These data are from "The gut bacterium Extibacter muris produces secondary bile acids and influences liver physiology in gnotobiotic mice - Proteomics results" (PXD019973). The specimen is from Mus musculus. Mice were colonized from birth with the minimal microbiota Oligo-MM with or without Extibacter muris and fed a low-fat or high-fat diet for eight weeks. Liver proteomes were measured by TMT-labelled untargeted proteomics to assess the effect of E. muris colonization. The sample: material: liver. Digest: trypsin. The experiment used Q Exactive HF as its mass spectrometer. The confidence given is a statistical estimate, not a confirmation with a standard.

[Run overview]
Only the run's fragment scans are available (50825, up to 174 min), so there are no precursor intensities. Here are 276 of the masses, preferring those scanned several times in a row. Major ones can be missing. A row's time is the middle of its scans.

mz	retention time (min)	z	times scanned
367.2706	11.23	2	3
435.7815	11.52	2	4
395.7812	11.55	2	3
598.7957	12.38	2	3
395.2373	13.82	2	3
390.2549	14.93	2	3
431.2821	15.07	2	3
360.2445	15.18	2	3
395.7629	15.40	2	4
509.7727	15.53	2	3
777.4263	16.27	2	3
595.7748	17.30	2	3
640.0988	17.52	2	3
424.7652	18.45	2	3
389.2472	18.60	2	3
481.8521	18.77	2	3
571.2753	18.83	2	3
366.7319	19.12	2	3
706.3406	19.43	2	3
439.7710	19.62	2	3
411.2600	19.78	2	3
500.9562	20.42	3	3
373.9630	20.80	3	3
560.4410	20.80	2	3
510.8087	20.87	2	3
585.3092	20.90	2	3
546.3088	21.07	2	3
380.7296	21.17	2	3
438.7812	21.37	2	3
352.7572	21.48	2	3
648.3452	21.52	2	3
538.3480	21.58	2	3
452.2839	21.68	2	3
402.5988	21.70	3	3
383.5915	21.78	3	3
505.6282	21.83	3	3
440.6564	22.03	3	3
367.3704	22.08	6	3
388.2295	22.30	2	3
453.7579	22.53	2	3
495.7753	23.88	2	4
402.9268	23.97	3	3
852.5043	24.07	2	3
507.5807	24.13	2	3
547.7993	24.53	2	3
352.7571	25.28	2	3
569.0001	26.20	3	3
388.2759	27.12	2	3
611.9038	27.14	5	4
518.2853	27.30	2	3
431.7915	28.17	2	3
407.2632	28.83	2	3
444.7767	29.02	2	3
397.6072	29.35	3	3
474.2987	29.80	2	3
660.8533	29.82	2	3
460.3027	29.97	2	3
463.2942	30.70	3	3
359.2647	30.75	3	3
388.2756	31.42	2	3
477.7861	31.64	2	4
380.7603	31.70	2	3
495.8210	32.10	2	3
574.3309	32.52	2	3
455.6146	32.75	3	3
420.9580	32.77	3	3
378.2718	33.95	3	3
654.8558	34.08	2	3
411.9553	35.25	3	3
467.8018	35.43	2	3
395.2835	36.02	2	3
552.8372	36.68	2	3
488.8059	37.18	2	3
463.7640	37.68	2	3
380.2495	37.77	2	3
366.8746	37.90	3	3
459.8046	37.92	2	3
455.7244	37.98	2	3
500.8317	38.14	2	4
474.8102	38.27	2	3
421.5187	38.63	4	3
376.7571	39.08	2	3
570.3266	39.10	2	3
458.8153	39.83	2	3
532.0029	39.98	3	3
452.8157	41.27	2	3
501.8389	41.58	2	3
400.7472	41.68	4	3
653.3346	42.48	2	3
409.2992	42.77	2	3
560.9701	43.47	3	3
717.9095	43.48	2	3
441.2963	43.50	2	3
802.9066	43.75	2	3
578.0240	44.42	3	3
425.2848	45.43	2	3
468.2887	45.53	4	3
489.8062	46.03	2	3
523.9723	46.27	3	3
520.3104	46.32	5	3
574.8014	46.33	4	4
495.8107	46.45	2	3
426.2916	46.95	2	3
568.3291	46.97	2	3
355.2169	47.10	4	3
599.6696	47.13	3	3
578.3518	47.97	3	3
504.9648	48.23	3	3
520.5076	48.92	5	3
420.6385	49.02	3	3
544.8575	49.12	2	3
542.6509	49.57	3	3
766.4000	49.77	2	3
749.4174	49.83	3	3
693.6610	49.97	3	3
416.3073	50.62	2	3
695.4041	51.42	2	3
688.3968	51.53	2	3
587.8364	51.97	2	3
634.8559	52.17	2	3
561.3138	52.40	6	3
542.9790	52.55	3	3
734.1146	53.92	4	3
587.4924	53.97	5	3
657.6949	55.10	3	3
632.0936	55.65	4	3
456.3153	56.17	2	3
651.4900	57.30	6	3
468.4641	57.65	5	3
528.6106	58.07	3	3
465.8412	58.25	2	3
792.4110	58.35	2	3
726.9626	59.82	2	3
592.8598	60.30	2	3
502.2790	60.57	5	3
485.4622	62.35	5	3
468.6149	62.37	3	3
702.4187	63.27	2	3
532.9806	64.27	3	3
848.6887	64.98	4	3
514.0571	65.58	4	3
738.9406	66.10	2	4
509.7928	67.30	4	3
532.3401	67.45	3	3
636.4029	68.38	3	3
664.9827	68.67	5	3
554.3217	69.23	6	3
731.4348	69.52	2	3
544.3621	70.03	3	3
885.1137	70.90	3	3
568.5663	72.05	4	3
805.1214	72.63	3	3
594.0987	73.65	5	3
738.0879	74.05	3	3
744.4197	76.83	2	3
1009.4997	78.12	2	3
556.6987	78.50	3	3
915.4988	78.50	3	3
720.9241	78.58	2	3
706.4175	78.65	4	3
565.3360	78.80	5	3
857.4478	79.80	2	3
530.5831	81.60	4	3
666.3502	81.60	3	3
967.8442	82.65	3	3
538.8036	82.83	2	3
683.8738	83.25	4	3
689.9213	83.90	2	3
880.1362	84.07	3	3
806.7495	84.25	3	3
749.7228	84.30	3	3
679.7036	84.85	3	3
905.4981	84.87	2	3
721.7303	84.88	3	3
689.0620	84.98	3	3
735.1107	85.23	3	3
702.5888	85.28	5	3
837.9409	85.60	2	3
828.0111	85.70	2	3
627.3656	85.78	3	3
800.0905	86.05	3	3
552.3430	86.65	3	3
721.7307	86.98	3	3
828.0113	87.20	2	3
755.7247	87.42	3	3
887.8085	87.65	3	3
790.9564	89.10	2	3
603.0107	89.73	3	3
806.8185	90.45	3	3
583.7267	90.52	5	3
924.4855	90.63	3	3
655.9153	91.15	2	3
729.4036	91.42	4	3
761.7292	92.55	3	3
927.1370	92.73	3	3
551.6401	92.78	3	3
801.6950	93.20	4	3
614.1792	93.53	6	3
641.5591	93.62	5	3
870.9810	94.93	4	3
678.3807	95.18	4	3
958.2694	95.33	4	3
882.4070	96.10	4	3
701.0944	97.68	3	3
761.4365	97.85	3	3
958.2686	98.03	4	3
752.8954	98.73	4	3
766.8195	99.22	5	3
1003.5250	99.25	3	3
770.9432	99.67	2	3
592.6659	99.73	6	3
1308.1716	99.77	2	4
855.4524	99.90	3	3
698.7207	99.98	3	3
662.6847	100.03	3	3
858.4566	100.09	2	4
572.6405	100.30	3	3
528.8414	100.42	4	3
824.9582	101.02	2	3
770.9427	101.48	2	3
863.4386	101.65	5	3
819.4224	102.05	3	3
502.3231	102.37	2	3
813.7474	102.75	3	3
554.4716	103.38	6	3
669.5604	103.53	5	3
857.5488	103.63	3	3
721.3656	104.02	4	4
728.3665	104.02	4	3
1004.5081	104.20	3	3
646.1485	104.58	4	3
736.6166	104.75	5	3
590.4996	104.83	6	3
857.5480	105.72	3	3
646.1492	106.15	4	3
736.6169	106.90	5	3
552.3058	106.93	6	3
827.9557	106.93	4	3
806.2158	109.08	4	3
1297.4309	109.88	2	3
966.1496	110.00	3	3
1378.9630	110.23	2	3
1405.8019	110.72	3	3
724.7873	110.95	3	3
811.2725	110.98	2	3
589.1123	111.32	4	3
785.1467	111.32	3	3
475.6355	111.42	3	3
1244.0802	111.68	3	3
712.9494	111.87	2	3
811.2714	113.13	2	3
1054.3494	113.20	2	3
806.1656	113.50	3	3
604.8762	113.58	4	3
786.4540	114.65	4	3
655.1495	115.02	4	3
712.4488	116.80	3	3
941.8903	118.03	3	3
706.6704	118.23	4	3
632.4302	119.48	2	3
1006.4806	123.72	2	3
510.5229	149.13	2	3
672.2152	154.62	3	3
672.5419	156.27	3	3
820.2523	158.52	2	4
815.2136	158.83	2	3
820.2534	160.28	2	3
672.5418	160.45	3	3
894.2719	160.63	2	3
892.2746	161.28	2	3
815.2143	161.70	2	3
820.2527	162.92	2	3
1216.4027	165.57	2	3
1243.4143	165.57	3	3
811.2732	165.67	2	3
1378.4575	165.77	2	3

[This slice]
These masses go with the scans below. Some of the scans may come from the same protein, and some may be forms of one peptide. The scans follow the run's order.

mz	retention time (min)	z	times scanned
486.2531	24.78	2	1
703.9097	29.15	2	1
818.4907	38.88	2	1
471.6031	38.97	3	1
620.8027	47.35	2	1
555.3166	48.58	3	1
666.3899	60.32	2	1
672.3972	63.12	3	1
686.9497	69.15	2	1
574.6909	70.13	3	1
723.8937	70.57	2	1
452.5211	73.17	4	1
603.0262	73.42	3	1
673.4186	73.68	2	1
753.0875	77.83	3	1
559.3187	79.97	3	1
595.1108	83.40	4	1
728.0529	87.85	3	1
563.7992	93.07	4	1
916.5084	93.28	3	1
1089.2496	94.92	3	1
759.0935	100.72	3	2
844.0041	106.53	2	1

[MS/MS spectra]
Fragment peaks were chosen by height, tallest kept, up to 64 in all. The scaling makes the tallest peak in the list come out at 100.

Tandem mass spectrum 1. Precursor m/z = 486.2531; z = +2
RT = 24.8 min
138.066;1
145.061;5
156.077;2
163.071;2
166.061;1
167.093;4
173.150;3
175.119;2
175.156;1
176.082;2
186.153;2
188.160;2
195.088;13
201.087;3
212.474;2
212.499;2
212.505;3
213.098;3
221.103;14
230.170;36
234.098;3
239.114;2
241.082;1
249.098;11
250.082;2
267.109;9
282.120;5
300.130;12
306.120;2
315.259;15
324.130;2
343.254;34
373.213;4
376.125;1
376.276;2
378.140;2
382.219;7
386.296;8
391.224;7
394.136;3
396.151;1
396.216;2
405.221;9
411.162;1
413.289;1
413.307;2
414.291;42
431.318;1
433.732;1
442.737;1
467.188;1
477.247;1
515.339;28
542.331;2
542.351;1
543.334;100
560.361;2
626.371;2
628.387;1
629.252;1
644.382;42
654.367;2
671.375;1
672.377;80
Top candidate: [TMT6plex]-LAEEHGS (confidence 0.99)
From: ATP synthase F(1) complex catalytic subunit beta, mitochondrial (Atp5f1b, P56480)
Peak identities: 163.071 is y2 | 300.130 is y3 | 629.252 is y6 | 343.254 is b1 | 414.291 is b2 | 543.334 is b3 | 672.377 is b4 | 405.221 is b5++ | 433.732 is b6++ | 145.061 is y2-H2O | 282.120 is y3-H2O | 411.162 is y4-H2O | 654.367 is b4-H2O | 396.216 is b5-H2O++ | 315.259 is a1 | 386.296 is a2 | 515.339 is a3 | 644.382 is a4 | 477.247 is parent-H2O++ | 167.093 is internal HG-CO | 195.088 is internal HG | 201.087 is internal AE | 239.114 is internal EH-CO | 249.098 is internal EH-H2O | 267.109 is internal EH | 306.120 is internal EHG-H2O | 324.130 is internal EHG | 378.140 is internal EEH-H2O | 396.151 is internal EEH | 467.188 is internal AEEH | 230.170 is intact tag

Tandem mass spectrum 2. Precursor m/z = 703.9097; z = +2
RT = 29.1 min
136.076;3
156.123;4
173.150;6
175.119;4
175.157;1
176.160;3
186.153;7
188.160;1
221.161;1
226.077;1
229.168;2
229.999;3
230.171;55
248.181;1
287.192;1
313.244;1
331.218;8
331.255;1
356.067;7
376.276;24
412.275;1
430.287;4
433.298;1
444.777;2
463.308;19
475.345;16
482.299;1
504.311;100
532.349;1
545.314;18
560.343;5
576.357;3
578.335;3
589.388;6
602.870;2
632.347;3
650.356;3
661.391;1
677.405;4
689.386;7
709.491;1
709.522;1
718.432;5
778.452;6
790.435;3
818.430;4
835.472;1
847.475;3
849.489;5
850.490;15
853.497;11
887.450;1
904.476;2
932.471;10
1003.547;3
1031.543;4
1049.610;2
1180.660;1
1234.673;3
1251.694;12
Top candidate: AMK[TMT6plex]EENVK[TMT6plex] (confidence 0.99)
From: Carbamoyl-phosphate synthase [ammonia], mitochondrial (Cps1, Q8C196)
Peak identities: 376.276 is y1 | 475.345 is y2 | 589.388 is y3 | 718.432 is y4 | 847.475 is y5 | 602.870 is y6++ | 560.343 is b3 | 689.386 is b4 | 818.430 is b5 | 932.471 is b6 | 1031.543 is b7 | 532.349 is a3 | 661.391 is a4 | 790.435 is a5 | 904.476 is a6 | 1003.547 is a7 | 230.171 is intact tag

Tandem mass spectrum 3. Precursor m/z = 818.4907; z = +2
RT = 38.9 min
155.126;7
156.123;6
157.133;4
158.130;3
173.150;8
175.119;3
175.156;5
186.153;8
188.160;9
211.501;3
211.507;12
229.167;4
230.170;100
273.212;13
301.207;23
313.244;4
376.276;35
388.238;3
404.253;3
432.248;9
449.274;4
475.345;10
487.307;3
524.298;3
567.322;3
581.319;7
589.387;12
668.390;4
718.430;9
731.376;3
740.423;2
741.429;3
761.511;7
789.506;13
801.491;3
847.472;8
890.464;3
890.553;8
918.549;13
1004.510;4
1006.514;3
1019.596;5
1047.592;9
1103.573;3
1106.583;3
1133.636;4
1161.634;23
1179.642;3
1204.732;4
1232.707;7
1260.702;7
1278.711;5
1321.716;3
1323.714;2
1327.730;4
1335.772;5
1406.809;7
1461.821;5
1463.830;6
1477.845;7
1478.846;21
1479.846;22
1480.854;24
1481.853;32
Compared with scan 2, this peptide measures about 229.16 Da heavier. Shared peaks include that scan's y1, y2, y3, y4 and y5. Moved by the same mass: scan 2's b3 to 789.506, b4 to 918.549, b5 to 1047.592, b6 to 1161.634, b7 to 1260.702.
Top candidate: [TMT6plex]-AMK[TMT6plex]EENVK[TMT6plex] (confidence 0.99)
From: Carbamoyl-phosphate synthase [ammonia], mitochondrial (Cps1, Q8C196)
Peak identities: 376.276 is y1 | 475.345 is y2 | 589.387 is y3 | 718.430 is y4 | 847.472 is y5 | 1204.732 is y6 | 1335.772 is y7 | 668.390 is y7++ | 301.207 is b1 | 432.248 is b2 | 789.506 is b3 | 918.549 is b4 | 1047.592 is b5 | 524.298 is b5++ | 1161.634 is b6 | 581.319 is b6++ | 1260.702 is b7 | 273.212 is a1 | 404.253 is a2 | 761.511 is a3 | 890.553 is a4 | 1019.596 is a5 | 1133.636 is a6 | 1232.707 is a7 | 230.170 is intact tag

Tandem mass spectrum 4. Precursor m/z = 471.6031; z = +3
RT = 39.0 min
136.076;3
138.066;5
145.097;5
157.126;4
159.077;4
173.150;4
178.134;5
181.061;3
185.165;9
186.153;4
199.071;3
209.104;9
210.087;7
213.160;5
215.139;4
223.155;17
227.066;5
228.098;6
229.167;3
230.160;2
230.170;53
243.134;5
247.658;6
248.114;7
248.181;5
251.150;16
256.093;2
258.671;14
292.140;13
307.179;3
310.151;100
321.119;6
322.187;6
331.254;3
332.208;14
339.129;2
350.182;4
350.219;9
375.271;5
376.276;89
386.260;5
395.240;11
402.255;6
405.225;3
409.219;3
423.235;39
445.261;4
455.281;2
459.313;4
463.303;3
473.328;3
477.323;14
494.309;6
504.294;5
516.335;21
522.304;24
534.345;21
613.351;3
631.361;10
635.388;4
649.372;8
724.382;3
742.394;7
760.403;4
Top candidate: TAHIVLEDGTK[TMT6plex] (confidence 0.99)
From: Carbamoyl-phosphate synthase [ammonia], mitochondrial (Cps1, Q8C196)
Peak identities: 376.276 is y1 | 477.323 is y2 | 534.345 is y3 | 649.372 is y4 | 310.151 is b3 | 423.235 is b4 | 522.304 is b5 | 635.388 is b6 | 459.313 is y2-H2O | 230.160 is y2-H2O++ | 516.335 is y3-H2O | 258.671 is y3-H2O++ | 631.361 is y4-H2O | 760.403 is y5-H2O | 292.140 is b3-H2O | 405.225 is b4-H2O | 504.294 is b5-H2O | 145.097 is a2 | 395.240 is a4 | 494.309 is a5 | 159.077 is internal GT | 185.165 is internal IV-CO | 209.104 is internal AH | 213.160 is internal IV | 215.139 is internal LE-CO | 223.155 is internal HI-CO | 243.134 is internal LE | 251.150 is internal HI | 322.187 is internal AHI | 350.219 is internal HIV | 463.303 is internal HIVL | 230.170 is intact tag

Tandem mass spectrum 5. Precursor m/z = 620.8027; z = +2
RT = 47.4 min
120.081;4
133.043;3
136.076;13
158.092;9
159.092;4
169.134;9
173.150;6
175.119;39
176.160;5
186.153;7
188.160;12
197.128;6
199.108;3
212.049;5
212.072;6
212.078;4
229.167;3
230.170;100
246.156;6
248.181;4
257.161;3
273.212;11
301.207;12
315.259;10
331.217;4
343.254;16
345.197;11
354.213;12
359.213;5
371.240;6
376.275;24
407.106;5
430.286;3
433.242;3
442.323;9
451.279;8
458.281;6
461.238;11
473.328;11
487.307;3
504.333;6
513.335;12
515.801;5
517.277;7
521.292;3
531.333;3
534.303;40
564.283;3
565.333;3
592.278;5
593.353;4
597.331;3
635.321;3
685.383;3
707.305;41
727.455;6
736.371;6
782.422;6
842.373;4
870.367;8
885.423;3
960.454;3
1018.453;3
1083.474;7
Top candidate: [TMT6plex]-AC[Carbamidomethyl]MDYPVR (confidence 0.99)
From: Pituitary tumor-transforming gene 1 protein-interacting protein (Pttg1ip, Q8R143)
Peak identities: 175.119 is y1 | 371.240 is y3 | 534.303 is y4 | 301.207 is b1 | 461.238 is b2 | 592.278 is b3 | 707.305 is b4 | 870.367 is b5 | 158.092 is y1-NH3 | 257.161 is y2-NH3 | 354.213 is y3-NH3 | 517.277 is y4-NH3 | 273.212 is a1 | 433.242 is a2 | 564.283 is a3 | 842.373 is a5 | 407.106 is internal C[Carbamidomethyl]MD | 133.043 is Imm-C(cam) | 136.076 is Imm-Y | 230.170 is intact tag

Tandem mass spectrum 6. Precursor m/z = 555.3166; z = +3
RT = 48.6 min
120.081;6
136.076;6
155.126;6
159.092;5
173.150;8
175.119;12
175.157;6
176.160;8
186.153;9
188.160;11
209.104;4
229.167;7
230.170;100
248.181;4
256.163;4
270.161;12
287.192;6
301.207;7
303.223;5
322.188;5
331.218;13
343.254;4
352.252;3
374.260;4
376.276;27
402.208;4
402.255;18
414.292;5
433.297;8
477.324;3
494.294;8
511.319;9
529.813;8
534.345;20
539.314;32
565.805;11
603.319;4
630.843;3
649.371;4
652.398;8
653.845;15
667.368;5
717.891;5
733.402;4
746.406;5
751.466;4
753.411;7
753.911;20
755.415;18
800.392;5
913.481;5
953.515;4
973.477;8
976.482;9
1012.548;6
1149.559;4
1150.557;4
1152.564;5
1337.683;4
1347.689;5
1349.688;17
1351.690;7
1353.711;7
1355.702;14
Compared with scan 4, this peptide measures about 251.14 Da heavier. The peaks in common include scan 4's y1, y2, y3 and y4.
Top candidate: [TMT6plex]-TAHIVLEDGTK[TMT6plex] with a sodium ion in place of a proton (+21.982 Da) (unlocalised) (confidence 0.90)
From: Carbamoyl-phosphate synthase [ammonia], mitochondrial (Cps1, Q8C196)
Peak identities: 376.276 is y1 | 477.324 is y2 | 534.345 is y3 | 649.371 is y4 | 800.392 is y5 | 913.481 is y6 | 1012.548 is y7 | 667.368 is y10++ | 331.218 is b1 | 402.255 is b2 | 539.314 is b3 | 270.161 is b3++ | 652.398 is b4 | 751.466 is b5 | 565.805 is b8++ | 303.223 is a1 | 374.260 is a2 | 511.319 is a3 | 322.188 is internal AHI | 230.170 is intact tag

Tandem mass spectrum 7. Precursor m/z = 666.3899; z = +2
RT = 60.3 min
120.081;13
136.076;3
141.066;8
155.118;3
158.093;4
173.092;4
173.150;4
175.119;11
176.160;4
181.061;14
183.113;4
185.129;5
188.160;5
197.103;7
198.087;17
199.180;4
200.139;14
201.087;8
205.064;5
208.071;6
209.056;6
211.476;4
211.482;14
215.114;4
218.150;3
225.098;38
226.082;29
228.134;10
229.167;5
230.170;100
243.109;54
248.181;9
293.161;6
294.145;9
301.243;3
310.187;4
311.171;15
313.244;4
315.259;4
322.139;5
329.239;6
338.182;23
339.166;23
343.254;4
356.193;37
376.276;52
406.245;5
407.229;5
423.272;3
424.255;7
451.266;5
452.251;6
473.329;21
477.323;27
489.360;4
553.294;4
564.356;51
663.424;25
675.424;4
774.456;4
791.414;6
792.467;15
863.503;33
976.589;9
Top candidate: QNLIAEVSTK[TMT6plex] (confidence 0.99)
From: Carbamoyl-phosphate synthase [ammonia], mitochondrial (Cps1, Q8C196)
Peak identities: 376.276 is y1 | 477.323 is y2 | 564.356 is y3 | 663.424 is y4 | 792.467 is y5 | 863.503 is y6 | 976.589 is y7 | 243.109 is b2 | 356.193 is b3 | 774.456 is y5-H2O | 225.098 is b2-H2O | 226.082 is b2-NH3 | 338.182 is b3-H2O | 339.166 is b3-NH3 | 451.266 is b4-H2O | 452.251 is b4-NH3 | 215.114 is a2 | 173.092 is internal AE-CO | 185.129 is internal IA | 200.139 is internal NL-CO | 201.087 is internal AE | 228.134 is internal NL | 230.170 is intact tag

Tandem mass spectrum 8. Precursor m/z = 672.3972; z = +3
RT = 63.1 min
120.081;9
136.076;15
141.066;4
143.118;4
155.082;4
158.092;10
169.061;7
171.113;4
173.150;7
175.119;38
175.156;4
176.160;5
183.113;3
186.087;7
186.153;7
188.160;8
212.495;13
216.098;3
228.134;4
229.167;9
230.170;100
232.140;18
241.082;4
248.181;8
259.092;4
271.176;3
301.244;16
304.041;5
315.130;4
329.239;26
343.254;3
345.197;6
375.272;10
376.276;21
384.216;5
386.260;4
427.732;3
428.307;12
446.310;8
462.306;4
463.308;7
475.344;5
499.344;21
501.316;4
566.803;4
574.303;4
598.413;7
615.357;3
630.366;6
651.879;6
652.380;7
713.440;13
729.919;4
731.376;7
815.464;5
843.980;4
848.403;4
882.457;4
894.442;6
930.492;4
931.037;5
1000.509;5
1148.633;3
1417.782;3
Top candidate: [TMT6plex]-VVAVDC[Carbamidomethyl]GIK[TMT6plex]NNVIR (confidence 0.99)
From: Carbamoyl-phosphate synthase [ammonia], mitochondrial (Cps1, Q8C196)
Peak identities: 175.119 is y1 | 501.316 is y4 | 615.357 is y5 | 651.879 is y9++ | 1417.782 is y10 | 843.980 is y13++ | 329.239 is b1 | 428.307 is b2 | 499.344 is b3 | 598.413 is b4 | 713.440 is b5 | 930.492 is b7 | 158.092 is y1-NH3 | 271.176 is y2-NH3 | 301.244 is a1 | 230.170 is intact tag | 652.380 is y9++ iso1

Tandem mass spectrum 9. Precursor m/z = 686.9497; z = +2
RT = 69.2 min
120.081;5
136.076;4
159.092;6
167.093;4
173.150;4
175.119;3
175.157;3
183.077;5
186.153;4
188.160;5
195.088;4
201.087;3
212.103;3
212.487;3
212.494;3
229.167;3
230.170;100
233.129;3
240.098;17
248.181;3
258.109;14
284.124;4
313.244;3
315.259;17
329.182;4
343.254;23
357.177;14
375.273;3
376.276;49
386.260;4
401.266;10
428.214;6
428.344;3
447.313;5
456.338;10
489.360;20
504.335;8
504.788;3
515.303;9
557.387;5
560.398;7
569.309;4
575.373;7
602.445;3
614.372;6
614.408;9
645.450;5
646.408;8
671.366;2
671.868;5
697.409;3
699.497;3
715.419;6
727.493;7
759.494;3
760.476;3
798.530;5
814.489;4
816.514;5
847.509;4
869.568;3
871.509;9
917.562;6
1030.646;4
Top candidate: [TMT6plex]-IITGLAAGAK[TMT6plex] (confidence 0.99)
From: Carbamoyl-phosphate synthase [ammonia], mitochondrial (Cps1, Q8C196)
Peak identities: 376.276 is y1 | 447.313 is y2 | 504.335 is y3 | 575.373 is y4 | 646.408 is y5 | 759.494 is y6 | 816.514 is y7 | 917.562 is y8 | 1030.646 is y9 | 343.254 is b1 | 456.338 is b2 | 557.387 is b3 | 614.408 is b4 | 727.493 is b5 | 798.530 is b6 | 869.568 is b7 | 315.259 is a1 | 428.344 is a2 | 699.497 is a5 | 230.170 is intact tag

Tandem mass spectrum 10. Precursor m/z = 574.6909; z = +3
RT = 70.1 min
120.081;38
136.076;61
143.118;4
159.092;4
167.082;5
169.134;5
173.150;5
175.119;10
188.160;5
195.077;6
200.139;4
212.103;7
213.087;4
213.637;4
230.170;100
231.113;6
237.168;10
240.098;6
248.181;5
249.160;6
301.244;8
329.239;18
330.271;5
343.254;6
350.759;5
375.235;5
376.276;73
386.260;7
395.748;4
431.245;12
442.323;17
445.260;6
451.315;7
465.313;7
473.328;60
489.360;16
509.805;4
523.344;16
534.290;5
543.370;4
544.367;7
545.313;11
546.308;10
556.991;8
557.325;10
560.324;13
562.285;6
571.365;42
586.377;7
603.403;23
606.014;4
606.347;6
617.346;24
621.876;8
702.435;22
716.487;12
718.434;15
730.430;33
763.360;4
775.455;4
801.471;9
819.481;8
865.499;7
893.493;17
Top candidate: K[TMT6plex]SDGIYIINLK[TMT6plex] (confidence 0.95)
From: Small ribosomal subunit protein uS2 (Rpsa, P14206)
Peak identities: 376.276 is y1 | 489.360 is y2 | 603.403 is y3 | 716.487 is y4 | 560.324 is b3 | 617.346 is b4 | 730.430 is b5 | 893.493 is b6 | 586.377 is y3-NH3 | 330.271 is a1 | 702.435 is a5 | 865.499 is a6 | 136.076 is Imm-Y | 230.170 is intact tag

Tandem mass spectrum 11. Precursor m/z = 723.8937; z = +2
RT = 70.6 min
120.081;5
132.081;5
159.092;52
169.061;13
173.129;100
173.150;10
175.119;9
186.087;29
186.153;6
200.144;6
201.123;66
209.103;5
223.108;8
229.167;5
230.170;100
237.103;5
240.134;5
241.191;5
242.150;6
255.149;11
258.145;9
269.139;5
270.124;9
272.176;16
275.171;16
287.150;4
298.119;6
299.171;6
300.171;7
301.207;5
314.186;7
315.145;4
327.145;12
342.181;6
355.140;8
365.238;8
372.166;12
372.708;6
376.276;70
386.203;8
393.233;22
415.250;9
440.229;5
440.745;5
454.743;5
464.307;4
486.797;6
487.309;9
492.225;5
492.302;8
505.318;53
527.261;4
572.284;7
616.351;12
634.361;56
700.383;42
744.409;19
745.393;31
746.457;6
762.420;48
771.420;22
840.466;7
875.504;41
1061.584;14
Top candidate: SLGQWLQEEK[TMT6plex] (confidence 0.99)
From: Carbamoyl-phosphate synthase [ammonia], mitochondrial (Cps1, Q8C196)
Peak identities: 376.276 is y1 | 505.318 is y2 | 634.361 is y3 | 762.420 is y4 | 875.504 is y5 | 1061.584 is y6 | 201.123 is b2 | 258.145 is b3 | 386.203 is b4 | 572.284 is b5 | 487.309 is y2-H2O | 616.351 is y3-H2O | 744.409 is y4-H2O | 745.393 is y4-NH3 | 240.134 is b3-H2O | 173.129 is a2 | 186.087 is internal GQ | 242.150 is internal LQ | 272.176 is internal WL-CO | 287.150 is internal QW-CO | 299.171 is internal LGQ | 300.171 is internal WL | 315.145 is internal QW | 372.166 is internal GQW | 159.092 is Imm-W | 230.170 is intact tag

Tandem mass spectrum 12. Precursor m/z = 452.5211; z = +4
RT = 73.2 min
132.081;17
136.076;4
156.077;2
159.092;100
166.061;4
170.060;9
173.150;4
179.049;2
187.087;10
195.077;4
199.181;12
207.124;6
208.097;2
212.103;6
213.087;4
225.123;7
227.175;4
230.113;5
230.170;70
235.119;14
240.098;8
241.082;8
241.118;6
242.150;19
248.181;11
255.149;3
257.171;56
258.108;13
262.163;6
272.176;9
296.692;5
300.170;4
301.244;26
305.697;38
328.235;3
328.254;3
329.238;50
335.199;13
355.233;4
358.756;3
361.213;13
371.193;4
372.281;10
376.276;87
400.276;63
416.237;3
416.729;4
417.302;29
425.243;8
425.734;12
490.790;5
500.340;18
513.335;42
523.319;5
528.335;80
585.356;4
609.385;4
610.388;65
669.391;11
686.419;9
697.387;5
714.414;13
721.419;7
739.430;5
Top candidate: [TMT6plex]-VAQWLIQEPHK[TMT6plex] (confidence 0.99)
From: Adenosine kinase (Adk, P55264)
Peak identities: 376.276 is y1 | 513.335 is y2 | 257.171 is y2++ | 610.388 is y3 | 305.697 is y3++ | 739.430 is y4 | 490.790 is y6++ | 329.238 is b1 | 400.276 is b2 | 528.335 is b3 | 714.414 is b4 | 721.419 is y4-H2O | 361.213 is y4-H2O++ | 425.243 is y5-H2O++ | 425.734 is y5-NH3++ | 697.387 is b4-NH3 | 301.244 is a1 | 372.281 is a2 | 500.340 is a3 | 686.419 is a4 | 199.181 is internal LI-CO | 207.124 is internal PH-CO | 227.175 is internal LI | 230.113 is internal QE-CO | 235.119 is internal PH | 240.098 is internal QE-H2O | 242.150 is internal IQ | 258.108 is internal QE | 272.176 is internal WL-CO | 300.170 is internal WL | 355.233 is internal LIQ | 371.193 is internal IQE | 159.092 is Imm-W | 230.170 is intact tag

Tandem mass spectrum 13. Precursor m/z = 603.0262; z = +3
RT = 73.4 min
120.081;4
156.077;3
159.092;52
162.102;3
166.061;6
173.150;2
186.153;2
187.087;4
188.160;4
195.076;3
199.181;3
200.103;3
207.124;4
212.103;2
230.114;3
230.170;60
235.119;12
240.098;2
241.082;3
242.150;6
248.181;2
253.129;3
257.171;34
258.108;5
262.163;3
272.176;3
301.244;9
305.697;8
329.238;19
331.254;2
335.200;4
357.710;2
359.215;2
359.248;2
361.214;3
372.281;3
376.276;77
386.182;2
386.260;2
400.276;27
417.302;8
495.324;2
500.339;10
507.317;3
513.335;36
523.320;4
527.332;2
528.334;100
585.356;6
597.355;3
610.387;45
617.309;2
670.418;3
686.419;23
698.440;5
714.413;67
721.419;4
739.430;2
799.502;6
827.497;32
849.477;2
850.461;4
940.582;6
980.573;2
Same neutral mass as scan 12, at another charge and at about the same time. The peaks in common include that scan's b3, b4, y1, y2, y2++, y3, y3++ and y4.
Top candidate: [TMT6plex]-VAQWLIQEPHK[TMT6plex] (confidence 0.99)
From: Adenosine kinase (Adk, P55264)
Peak identities: 376.276 is y1 | 513.335 is y2 | 257.171 is y2++ | 610.387 is y3 | 305.697 is y3++ | 739.430 is y4 | 980.573 is y6 | 329.238 is b1 | 400.276 is b2 | 528.334 is b3 | 714.413 is b4 | 827.497 is b5 | 940.582 is b6 | 359.248 is y1-NH3 | 495.324 is y2-H2O | 721.419 is y4-H2O | 361.214 is y4-H2O++ | 849.477 is y5-H2O | 850.461 is y5-NH3 | 301.244 is a1 | 372.281 is a2 | 500.339 is a3 | 686.419 is a4 | 799.502 is a5 | 597.355 is parent-NH3+++ | 200.103 is internal AQ | 207.124 is internal PH-CO | 230.114 is internal QE-CO | 235.119 is internal PH | 240.098 is internal QE-H2O | 242.150 is internal IQ | 258.108 is internal QE | 386.182 is internal AQW | 159.092 is Imm-W | 230.170 is intact tag

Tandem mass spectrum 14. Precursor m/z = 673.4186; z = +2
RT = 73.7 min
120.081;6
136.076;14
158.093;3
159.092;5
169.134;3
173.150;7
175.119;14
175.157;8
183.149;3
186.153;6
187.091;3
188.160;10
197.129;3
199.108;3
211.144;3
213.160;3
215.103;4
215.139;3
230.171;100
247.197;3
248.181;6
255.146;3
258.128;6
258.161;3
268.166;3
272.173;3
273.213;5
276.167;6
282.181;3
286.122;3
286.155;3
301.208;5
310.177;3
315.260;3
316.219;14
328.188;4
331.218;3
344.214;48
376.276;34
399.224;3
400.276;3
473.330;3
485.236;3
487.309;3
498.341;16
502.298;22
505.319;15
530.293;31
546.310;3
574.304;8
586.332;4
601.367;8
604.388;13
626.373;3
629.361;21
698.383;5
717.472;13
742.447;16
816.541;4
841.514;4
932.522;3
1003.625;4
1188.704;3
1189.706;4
Top candidate: [TMT6plex]-NWVLVEK[TMT6plex] (confidence 0.99)
From: Adenosine kinase (Adk, P55264)
Peak identities: 376.276 is y1 | 505.319 is y2 | 604.388 is y3 | 717.472 is y4 | 816.541 is y5 | 344.214 is b1 | 530.293 is b2 | 629.361 is b3 | 742.447 is b4 | 841.514 is b5 | 487.309 is y2-H2O | 316.219 is a1 | 502.298 is a2 | 601.367 is a3 | 213.160 is internal VL | 258.161 is internal WV-CO | 286.155 is internal WV | 159.092 is Imm-W | 230.171 is intact tag

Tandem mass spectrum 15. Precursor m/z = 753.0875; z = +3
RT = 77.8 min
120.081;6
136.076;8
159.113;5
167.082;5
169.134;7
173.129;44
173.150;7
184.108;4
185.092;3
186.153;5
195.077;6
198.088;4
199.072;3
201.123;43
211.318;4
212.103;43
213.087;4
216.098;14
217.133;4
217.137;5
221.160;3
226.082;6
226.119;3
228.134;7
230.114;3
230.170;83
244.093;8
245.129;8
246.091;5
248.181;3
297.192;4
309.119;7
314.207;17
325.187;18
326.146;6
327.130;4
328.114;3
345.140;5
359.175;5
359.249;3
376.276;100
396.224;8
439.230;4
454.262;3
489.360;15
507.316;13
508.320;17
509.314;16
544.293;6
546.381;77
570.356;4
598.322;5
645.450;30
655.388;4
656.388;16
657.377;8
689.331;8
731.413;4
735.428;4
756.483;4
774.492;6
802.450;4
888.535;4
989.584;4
Top candidate: TVLMNPNIASVQTNEVGLK[TMT6plex] (confidence 0.99)
From: Carbamoyl-phosphate synthase [ammonia], mitochondrial (Cps1, Q8C196)
Peak identities: 376.276 is y1 | 489.360 is y2 | 546.381 is y3 | 645.450 is y4 | 774.492 is y5 | 888.535 is y6 | 989.584 is y7 | 201.123 is b2 | 314.207 is b3 | 359.249 is y1-NH3 | 756.483 is y5-H2O | 735.428 is y12-H2O++ | 173.129 is a2 | 184.108 is internal NP-CO | 198.088 is internal TN-H2O | 212.103 is internal NP | 216.098 is internal TN | 226.082 is internal NE-H2O | 228.134 is internal NI | 230.114 is internal QT | 244.093 is internal NE | 246.091 is internal MN | 325.187 is internal PNI | 326.146 is internal NPN | 327.130 is internal TNE-H2O | 345.140 is internal TNE | 359.175 is internal LMN | 396.224 is internal PNIA | 439.230 is internal NPNI | 230.170 is intact tag

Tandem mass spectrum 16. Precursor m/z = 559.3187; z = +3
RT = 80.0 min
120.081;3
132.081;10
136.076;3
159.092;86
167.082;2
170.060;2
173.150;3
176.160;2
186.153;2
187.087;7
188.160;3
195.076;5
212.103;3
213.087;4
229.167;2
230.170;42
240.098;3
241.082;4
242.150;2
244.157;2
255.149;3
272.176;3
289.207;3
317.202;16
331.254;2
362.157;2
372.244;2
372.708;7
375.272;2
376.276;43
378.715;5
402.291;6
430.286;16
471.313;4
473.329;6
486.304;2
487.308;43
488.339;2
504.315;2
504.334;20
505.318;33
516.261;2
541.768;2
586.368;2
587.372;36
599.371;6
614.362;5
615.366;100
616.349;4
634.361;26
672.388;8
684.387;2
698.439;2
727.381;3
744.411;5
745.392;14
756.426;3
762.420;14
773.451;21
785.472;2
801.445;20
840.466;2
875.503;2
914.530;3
Against scan 11, the neutral mass is about 229.16 Da heavier. The peaks in common include scan 11's y1, y2, y3, y4 and y5. Moved by the same mass: that scan's b2 to 430.286, b3 to 487.308, b4 to 615.366, b5 to 801.445.
Top candidate: [TMT6plex]-SLGQWLQEEK[TMT6plex] (confidence 0.99)
From: Carbamoyl-phosphate synthase [ammonia], mitochondrial (Cps1, Q8C196)
Peak identities: 376.276 is y1 | 505.318 is y2 | 634.361 is y3 | 762.420 is y4 | 875.503 is y5 | 317.202 is b1 | 430.286 is b2 | 487.308 is b3 | 615.366 is b4 | 801.445 is b5 | 914.530 is b6 | 244.157 is y2-H2O++ | 616.349 is y3-H2O | 744.411 is y4-H2O | 745.392 is y4-NH3 | 372.708 is y4-H2O++ | 289.207 is a1 | 402.291 is a2 | 587.372 is a4 | 773.451 is a5 | 242.150 is internal LQ | 159.092 is Imm-W | 230.170 is intact tag

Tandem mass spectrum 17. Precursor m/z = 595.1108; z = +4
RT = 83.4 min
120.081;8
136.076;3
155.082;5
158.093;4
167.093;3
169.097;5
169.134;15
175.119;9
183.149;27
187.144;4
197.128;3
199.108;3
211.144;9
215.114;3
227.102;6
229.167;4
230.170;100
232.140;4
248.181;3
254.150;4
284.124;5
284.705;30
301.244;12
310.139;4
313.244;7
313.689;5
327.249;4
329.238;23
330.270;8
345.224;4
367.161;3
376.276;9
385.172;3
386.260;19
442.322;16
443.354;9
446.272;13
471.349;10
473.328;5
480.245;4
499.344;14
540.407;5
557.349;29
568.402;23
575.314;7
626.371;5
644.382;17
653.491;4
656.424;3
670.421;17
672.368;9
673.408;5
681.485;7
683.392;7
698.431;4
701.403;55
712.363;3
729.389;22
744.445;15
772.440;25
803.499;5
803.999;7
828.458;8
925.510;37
Top candidate: [TMT6plex]-VLDSGAPIK[TMT6plex]IPVGPETLGR (confidence 0.99)
From: ATP synthase F(1) complex catalytic subunit beta, mitochondrial (Atp5f1b, P56480)
Peak identities: 175.119 is y1 | 232.140 is y2 | 345.224 is y3 | 446.272 is y4 | 575.314 is y5 | 672.368 is y6 | 729.389 is y7 | 828.458 is y8 | 925.510 is y9 | 698.431 is y11++ | 803.499 is y13++ | 329.238 is b1 | 442.322 is b2 | 557.349 is b3 | 644.382 is b4 | 701.403 is b5 | 772.440 is b6 | 670.421 is b9++ | 158.093 is y1-NH3 | 215.114 is y2-NH3 | 712.363 is y7-NH3 | 626.371 is b4-H2O | 683.392 is b5-H2O | 301.244 is a1 | 673.408 is a5 | 744.445 is a6 | 155.082 is internal GP | 169.097 is internal AP | 169.134 is internal PV-CO | 183.149 is internal PI-CO | 197.128 is internal PV | 199.108 is internal PE-CO | 211.144 is internal PI | 227.102 is internal PE | 254.150 is internal PVG | 284.124 is internal GPE | 385.172 is internal GPET | 443.354 is internal IK[TMT6plex]-CO | 471.349 is internal IK[TMT6plex] | 480.245 is internal PVGPE | 568.402 is internal PIK[TMT6plex] | 681.485 is internal PIK[TMT6plex]I | 230.170 is intact tag | 803.999 is y13++ iso1

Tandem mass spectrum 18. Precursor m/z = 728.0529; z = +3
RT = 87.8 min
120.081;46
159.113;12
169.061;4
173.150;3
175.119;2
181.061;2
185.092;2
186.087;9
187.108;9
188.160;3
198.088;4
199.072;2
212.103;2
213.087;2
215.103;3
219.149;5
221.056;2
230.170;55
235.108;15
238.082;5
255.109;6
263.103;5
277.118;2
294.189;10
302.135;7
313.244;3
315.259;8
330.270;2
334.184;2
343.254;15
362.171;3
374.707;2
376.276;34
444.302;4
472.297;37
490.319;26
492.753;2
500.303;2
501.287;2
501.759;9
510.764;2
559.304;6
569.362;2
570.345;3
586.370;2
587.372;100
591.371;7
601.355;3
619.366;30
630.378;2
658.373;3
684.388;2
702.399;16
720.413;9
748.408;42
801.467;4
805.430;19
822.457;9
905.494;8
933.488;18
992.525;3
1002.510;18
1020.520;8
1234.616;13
Top candidate: [TMT6plex]-IEFEGQSVDFVDPNK[TMT6plex] (confidence 0.99)
From: Carbamoyl-phosphate synthase [ammonia], mitochondrial (Cps1, Q8C196)
Peak identities: 376.276 is y1 | 490.319 is y2 | 587.372 is y3 | 294.189 is y3++ | 702.399 is y4 | 801.467 is y5 | 343.254 is b1 | 472.297 is b2 | 619.366 is b3 | 748.408 is b4 | 805.430 is b5 | 933.488 is b6 | 1020.520 is b7 | 1234.616 is b9 | 569.362 is y3-H2O | 570.345 is y3-NH3 | 684.388 is y4-H2O | 601.355 is b3-H2O | 1002.510 is b7-H2O | 315.259 is a1 | 444.302 is a2 | 591.371 is a3 | 720.413 is a4 | 905.494 is a6 | 992.525 is a7 | 159.113 is internal SV-CO | 185.092 is internal DP-CO | 186.087 is internal GQ | 187.108 is internal SV | 212.103 is internal PN | 213.087 is internal DP | 215.103 is internal VD | 235.108 is internal DF-CO | 263.103 is internal DF | 277.118 is internal EF | 302.135 is internal SVD | 362.171 is internal VDF | 120.081 is Imm-F | 230.170 is intact tag

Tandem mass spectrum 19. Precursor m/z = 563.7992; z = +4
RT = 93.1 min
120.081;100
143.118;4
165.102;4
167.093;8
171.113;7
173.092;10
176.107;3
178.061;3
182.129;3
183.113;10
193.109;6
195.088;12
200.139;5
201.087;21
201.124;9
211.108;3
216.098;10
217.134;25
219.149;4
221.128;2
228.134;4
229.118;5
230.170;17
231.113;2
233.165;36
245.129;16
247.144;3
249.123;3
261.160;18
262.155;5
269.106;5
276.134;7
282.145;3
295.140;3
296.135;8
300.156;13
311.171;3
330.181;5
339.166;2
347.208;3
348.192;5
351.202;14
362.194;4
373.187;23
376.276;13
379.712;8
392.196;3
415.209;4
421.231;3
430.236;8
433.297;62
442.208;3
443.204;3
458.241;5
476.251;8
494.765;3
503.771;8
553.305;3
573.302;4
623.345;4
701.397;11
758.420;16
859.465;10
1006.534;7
Top candidate: FLSQPFQVAEVFTGHMGK[TMT6plex] (confidence 0.99)
From: ATP synthase F(1) complex catalytic subunit beta, mitochondrial (Atp5f1b, P56480)
Peak identities: 376.276 is y1 | 433.297 is y2 | 701.397 is y4 | 351.202 is y4++ | 758.420 is y5 | 379.712 is y5++ | 859.465 is y6 | 430.236 is y6++ | 1006.534 is y7 | 503.771 is y7++ | 553.305 is y8++ | 261.160 is b2 | 348.192 is b3 | 476.251 is b4 | 573.302 is b5 | 421.231 is y6-H2O++ | 494.765 is y7-H2O++ | 330.181 is b3-H2O | 458.241 is b4-H2O | 233.165 is a2 | 143.118 is internal VA-CO | 167.093 is internal GH-CO | 171.113 is internal VA | 173.092 is internal AE-CO | 183.113 is internal LS-H2O | 195.088 is internal GH | 200.139 is internal QV-CO | 201.087 is internal AE | 201.124 is internal LS | 211.108 is internal EV-H2O | 216.098 is internal SQ | 217.134 is internal PF-CO | 219.149 is internal VF-CO | 221.128 is internal FT-CO | 228.134 is internal QV | 229.118 is internal EV | 231.113 is internal FT-H2O | 245.129 is internal PF | 247.144 is internal VF | 249.123 is internal FT | 269.106 is internal HM | 276.134 is internal FQ | 282.145 is internal VAE-H2O | 296.135 is internal TGH | 300.156 is internal VAE | 373.187 is internal QPF | 443.204 is internal FTGH | 120.081 is Imm-F | 230.170 is intact tag

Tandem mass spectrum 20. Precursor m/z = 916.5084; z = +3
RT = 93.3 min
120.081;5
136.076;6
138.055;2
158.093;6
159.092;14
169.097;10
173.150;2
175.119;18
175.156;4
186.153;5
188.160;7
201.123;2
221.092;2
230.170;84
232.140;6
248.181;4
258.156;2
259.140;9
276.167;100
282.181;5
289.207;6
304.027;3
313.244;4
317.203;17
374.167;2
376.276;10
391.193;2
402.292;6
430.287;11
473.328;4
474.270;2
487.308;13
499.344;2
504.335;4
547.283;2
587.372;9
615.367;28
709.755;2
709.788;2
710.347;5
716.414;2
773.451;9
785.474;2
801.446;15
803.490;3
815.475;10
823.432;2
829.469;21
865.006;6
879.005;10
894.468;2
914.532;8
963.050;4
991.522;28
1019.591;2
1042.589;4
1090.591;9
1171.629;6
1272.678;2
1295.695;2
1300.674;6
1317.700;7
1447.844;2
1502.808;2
Compared with scan 16, this peptide measures about 1071.57 Da heavier. Recurring here: that scan's b1, b2, b3, b4, b5 and b6. Moved by the same mass: scan 16's y1 to 1447.844 (y11 here).
Top candidate: [TMT6plex]-SLGQWLQEEK[TMT6plex]VPAIYGVDTR (confidence 0.99)
From: Carbamoyl-phosphate synthase [ammonia], mitochondrial (Cps1, Q8C196)
Peak identities: 175.119 is y1 | 276.167 is y2 | 391.193 is y3 | 547.283 is y5 | 710.347 is y6 | 823.432 is y7 | 894.468 is y8 | 991.522 is y9 | 1090.591 is y10 | 1447.844 is y11 | 317.203 is b1 | 430.287 is b2 | 487.308 is b3 | 615.367 is b4 | 801.446 is b5 | 914.532 is b6 | 1042.589 is b7 | 1171.629 is b8 | 1300.674 is b9 | 829.469 is b10++ | 879.005 is b11++ | 963.050 is b13++ | 1019.591 is b14++ | 158.093 is y1-NH3 | 258.156 is y2-H2O | 259.140 is y2-NH3 | 374.167 is y3-NH3 | 289.207 is a1 | 402.292 is a2 | 587.372 is a4 | 773.451 is a5 | 1272.678 is a9 | 169.097 is internal PA | 221.092 is internal YG | 282.181 is internal PAI | 136.076 is Imm-Y | 159.092 is Imm-W | 230.170 is intact tag

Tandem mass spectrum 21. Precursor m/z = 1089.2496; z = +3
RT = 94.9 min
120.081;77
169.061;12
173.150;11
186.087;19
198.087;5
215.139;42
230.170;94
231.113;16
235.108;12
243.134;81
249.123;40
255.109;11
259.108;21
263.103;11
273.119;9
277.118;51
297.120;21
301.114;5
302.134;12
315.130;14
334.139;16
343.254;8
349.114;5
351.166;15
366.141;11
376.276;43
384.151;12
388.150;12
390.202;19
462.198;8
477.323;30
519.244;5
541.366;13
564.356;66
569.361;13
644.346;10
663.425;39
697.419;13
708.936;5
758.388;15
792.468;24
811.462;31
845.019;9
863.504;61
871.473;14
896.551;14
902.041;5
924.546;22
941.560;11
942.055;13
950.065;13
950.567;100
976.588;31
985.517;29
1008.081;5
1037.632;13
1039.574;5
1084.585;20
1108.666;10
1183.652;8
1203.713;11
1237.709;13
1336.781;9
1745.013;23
Against scan 7, the neutral mass is about 1933.96 Da heavier. Recurring here: scan 7's y1, y2, y3, y4, y5, y6 and y7.
Top candidate: IEFEGQSVDFVDPNK[TMT6plex]QNLIAEVSTK[TMT6plex] (confidence 0.99)
From: Carbamoyl-phosphate synthase [ammonia], mitochondrial (Cps1, Q8C196)
Peak identities: 376.276 is y1 | 477.323 is y2 | 564.356 is y3 | 663.425 is y4 | 792.468 is y5 | 863.504 is y6 | 976.588 is y7 | 1203.713 is y9 | 845.019 is y11++ | 902.041 is y12++ | 950.567 is y13++ | 1008.081 is y14++ | 243.134 is b2 | 390.202 is b3 | 519.244 is b4 | 941.560 is y13-H2O++ | 942.055 is y13-NH3++ | 215.139 is a2 | 186.087 is internal GQ | 235.108 is internal DF-CO | 249.123 is internal EF-CO | 255.109 is internal GQS-H2O | 259.108 is internal EF-H2O | 263.103 is internal DF | 273.119 is internal GQS | 277.118 is internal EF | 297.120 is internal EGQ-H2O | 302.134 is internal SVD | 315.130 is internal EGQ | 334.139 is internal FEG | 462.198 is internal FEGQ | 569.361 is internal PNK[TMT6plex] | 697.419 is internal PNK[TMT6plex]Q | 811.462 is internal PNK[TMT6plex]QN | 924.546 is internal PNK[TMT6plex]QNL | 120.081 is Imm-F | 230.170 is intact tag

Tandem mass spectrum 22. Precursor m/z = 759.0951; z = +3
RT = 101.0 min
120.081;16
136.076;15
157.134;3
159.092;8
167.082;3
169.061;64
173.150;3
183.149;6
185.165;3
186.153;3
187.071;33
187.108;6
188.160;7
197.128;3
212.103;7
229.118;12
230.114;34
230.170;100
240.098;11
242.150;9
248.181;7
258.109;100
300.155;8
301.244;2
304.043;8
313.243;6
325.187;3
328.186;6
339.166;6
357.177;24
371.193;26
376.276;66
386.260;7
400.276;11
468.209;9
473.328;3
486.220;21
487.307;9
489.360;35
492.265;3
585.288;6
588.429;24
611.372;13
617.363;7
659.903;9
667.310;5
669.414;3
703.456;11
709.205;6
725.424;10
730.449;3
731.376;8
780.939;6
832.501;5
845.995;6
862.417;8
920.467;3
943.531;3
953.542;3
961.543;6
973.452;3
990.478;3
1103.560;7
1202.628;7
Top candidate: [Acetyl]-SGALDVLQMK[TMT6plex]EEDVLK[TMT6plex] (confidence 0.99)
From: Small ribosomal subunit protein uS2 (Rpsa, P14206)
Peak identities: 376.276 is y1 | 489.360 is y2 | 588.429 is y3 | 703.456 is y4 | 832.501 is y5 | 961.543 is y6 | 659.903 is y7++ | 725.424 is y8++ | 845.995 is y10++ | 187.071 is b2 | 258.109 is b3 | 371.193 is b4 | 486.220 is b5 | 585.288 is b6 | 943.531 is y6-H2O | 780.939 is y9-NH3++ | 169.061 is b2-H2O | 240.098 is b3-H2O | 468.209 is b5-H2O | 230.114 is a3 | 229.118 is internal LD | 242.150 is internal LQ | 300.155 is internal ALD | 328.186 is internal LDV | 357.177 is internal GALD | 487.307 is internal K[TMT6plex]E | 617.363 is internal QMK[TMT6plex] | 730.449 is internal LQMK[TMT6plex] | 731.376 is internal K[TMT6plex]EED | 230.170 is intact tag

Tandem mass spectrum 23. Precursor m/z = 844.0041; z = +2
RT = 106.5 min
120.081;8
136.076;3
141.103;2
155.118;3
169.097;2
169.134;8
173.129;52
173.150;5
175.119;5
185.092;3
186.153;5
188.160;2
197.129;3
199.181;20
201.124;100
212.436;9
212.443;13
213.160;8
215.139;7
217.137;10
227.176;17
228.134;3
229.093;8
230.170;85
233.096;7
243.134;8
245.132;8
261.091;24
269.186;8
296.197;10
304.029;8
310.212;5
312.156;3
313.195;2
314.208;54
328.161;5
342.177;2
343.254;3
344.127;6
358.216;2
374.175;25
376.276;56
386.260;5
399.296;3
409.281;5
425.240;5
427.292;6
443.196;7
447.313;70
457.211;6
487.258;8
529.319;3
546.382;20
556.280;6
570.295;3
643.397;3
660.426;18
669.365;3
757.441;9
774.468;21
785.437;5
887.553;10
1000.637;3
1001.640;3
Top candidate: TVLIMELINNVAK[TMT6plex] (confidence 0.99)
From: ATP synthase F(1) complex catalytic subunit beta, mitochondrial (Atp5f1b, P56480)
Peak identities: 376.276 is y1 | 447.313 is y2 | 546.382 is y3 | 660.426 is y4 | 774.468 is y5 | 887.553 is y6 | 1000.637 is y7 | 201.124 is b2 | 314.208 is b3 | 427.292 is b4 | 643.397 is y4-NH3 | 757.441 is y5-NH3 | 296.197 is b3-H2O | 409.281 is b4-H2O | 669.365 is b6-H2O | 173.129 is a2 | 399.296 is a4 | 199.181 is internal LI-CO | 213.160 is internal VL | 215.139 is internal EL-CO | 217.137 is internal IM-CO | 227.176 is internal LI | 228.134 is internal IN | 229.093 is internal NN | 233.096 is internal ME-CO | 243.134 is internal EL | 245.132 is internal IM | 261.091 is internal ME | 328.161 is internal NNV | 342.177 is internal INN | 358.216 is internal LIM | 374.175 is internal IME | 487.258 is internal LIME | 230.170 is intact tag | 1001.640 is y7 iso1

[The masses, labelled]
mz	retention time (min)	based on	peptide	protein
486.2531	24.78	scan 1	[TMT6plex]-LAEEHGS	Atp5f1b
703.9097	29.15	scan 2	AMK[TMT6plex]EENVK[TMT6plex]	Cps1
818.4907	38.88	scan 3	[TMT6plex]-AMK[TMT6plex]EENVK[TMT6plex]	Cps1
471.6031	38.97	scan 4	TAHIVLEDGTK[TMT6plex]	Cps1
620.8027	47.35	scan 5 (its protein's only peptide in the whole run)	[TMT6plex]-AC[Carbamidomethyl]MDYPVR	Pttg1ip (rests on one peptide)
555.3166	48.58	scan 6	[TMT6plex]-TAHIVLEDGTK[TMT6plex], carrying a sodium ion in place of a proton (+21.982 Da) at an undetermined site	Cps1
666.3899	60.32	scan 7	QNLIAEVSTK[TMT6plex]	Cps1
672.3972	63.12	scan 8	[TMT6plex]-VVAVDC[Carbamidomethyl]GIK[TMT6plex]NNVIR	Cps1
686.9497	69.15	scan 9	[TMT6plex]-IITGLAAGAK[TMT6plex]	Cps1
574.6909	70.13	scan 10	K[TMT6plex]SDGIYIINLK[TMT6plex]	Rpsa
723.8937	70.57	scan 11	SLGQWLQEEK[TMT6plex]	Cps1
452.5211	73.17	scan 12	[TMT6plex]-VAQWLIQEPHK[TMT6plex]	Adk
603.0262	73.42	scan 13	[TMT6plex]-VAQWLIQEPHK[TMT6plex]	Adk
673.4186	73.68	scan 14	[TMT6plex]-NWVLVEK[TMT6plex]	Adk
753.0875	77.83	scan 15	TVLMNPNIASVQTNEVGLK[TMT6plex]	Cps1
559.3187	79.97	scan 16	[TMT6plex]-SLGQWLQEEK[TMT6plex]	Cps1
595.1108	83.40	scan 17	[TMT6plex]-VLDSGAPIK[TMT6plex]IPVGPETLGR	Atp5f1b
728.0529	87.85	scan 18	[TMT6plex]-IEFEGQSVDFVDPNK[TMT6plex]	Cps1
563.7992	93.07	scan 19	FLSQPFQVAEVFTGHMGK[TMT6plex]	Atp5f1b
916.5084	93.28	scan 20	[TMT6plex]-SLGQWLQEEK[TMT6plex]VPAIYGVDTR	Cps1
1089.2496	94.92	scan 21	IEFEGQSVDFVDPNK[TMT6plex]QNLIAEVSTK[TMT6plex]	Cps1
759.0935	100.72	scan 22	[Acetyl]-SGALDVLQMK[TMT6plex]EEDVLK[TMT6plex]	Rpsa
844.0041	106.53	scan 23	TVLIMELINNVAK[TMT6plex]	Atp5f1b

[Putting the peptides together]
- Scans 1, 17, 19 and 23: 4 peptides of ATP synthase F(1) complex catalytic subunit beta, mitochondrial (Atp5f1b, P56480). These scans cover residues 125-143, 213-225, 463-480 and 523-529 of its 529 residues.
- Scans 2, 3, 4, 6, 7, 8, 9, 11, 15, 16, 18, 20 and 21: 10 peptides of Carbamoyl-phosphate synthase [ammonia], mitochondrial (Cps1, Q8C196). These scans cover residues 45-55, 148-167, 183-207, 220-233, 298-307 and 451-477 of its 1500 residues.
- Scans 10 and 22: 2 peptides of Small ribosomal subunit protein uS2 (Rpsa, P14206). These scans cover residues 2-17 and 42-52 of its 295 residues.
- Scans 12, 13 and 14: 2 peptides of Adenosine kinase (Adk, P55264). These scans cover residues 88-98 and 171-177 of its 361 residues.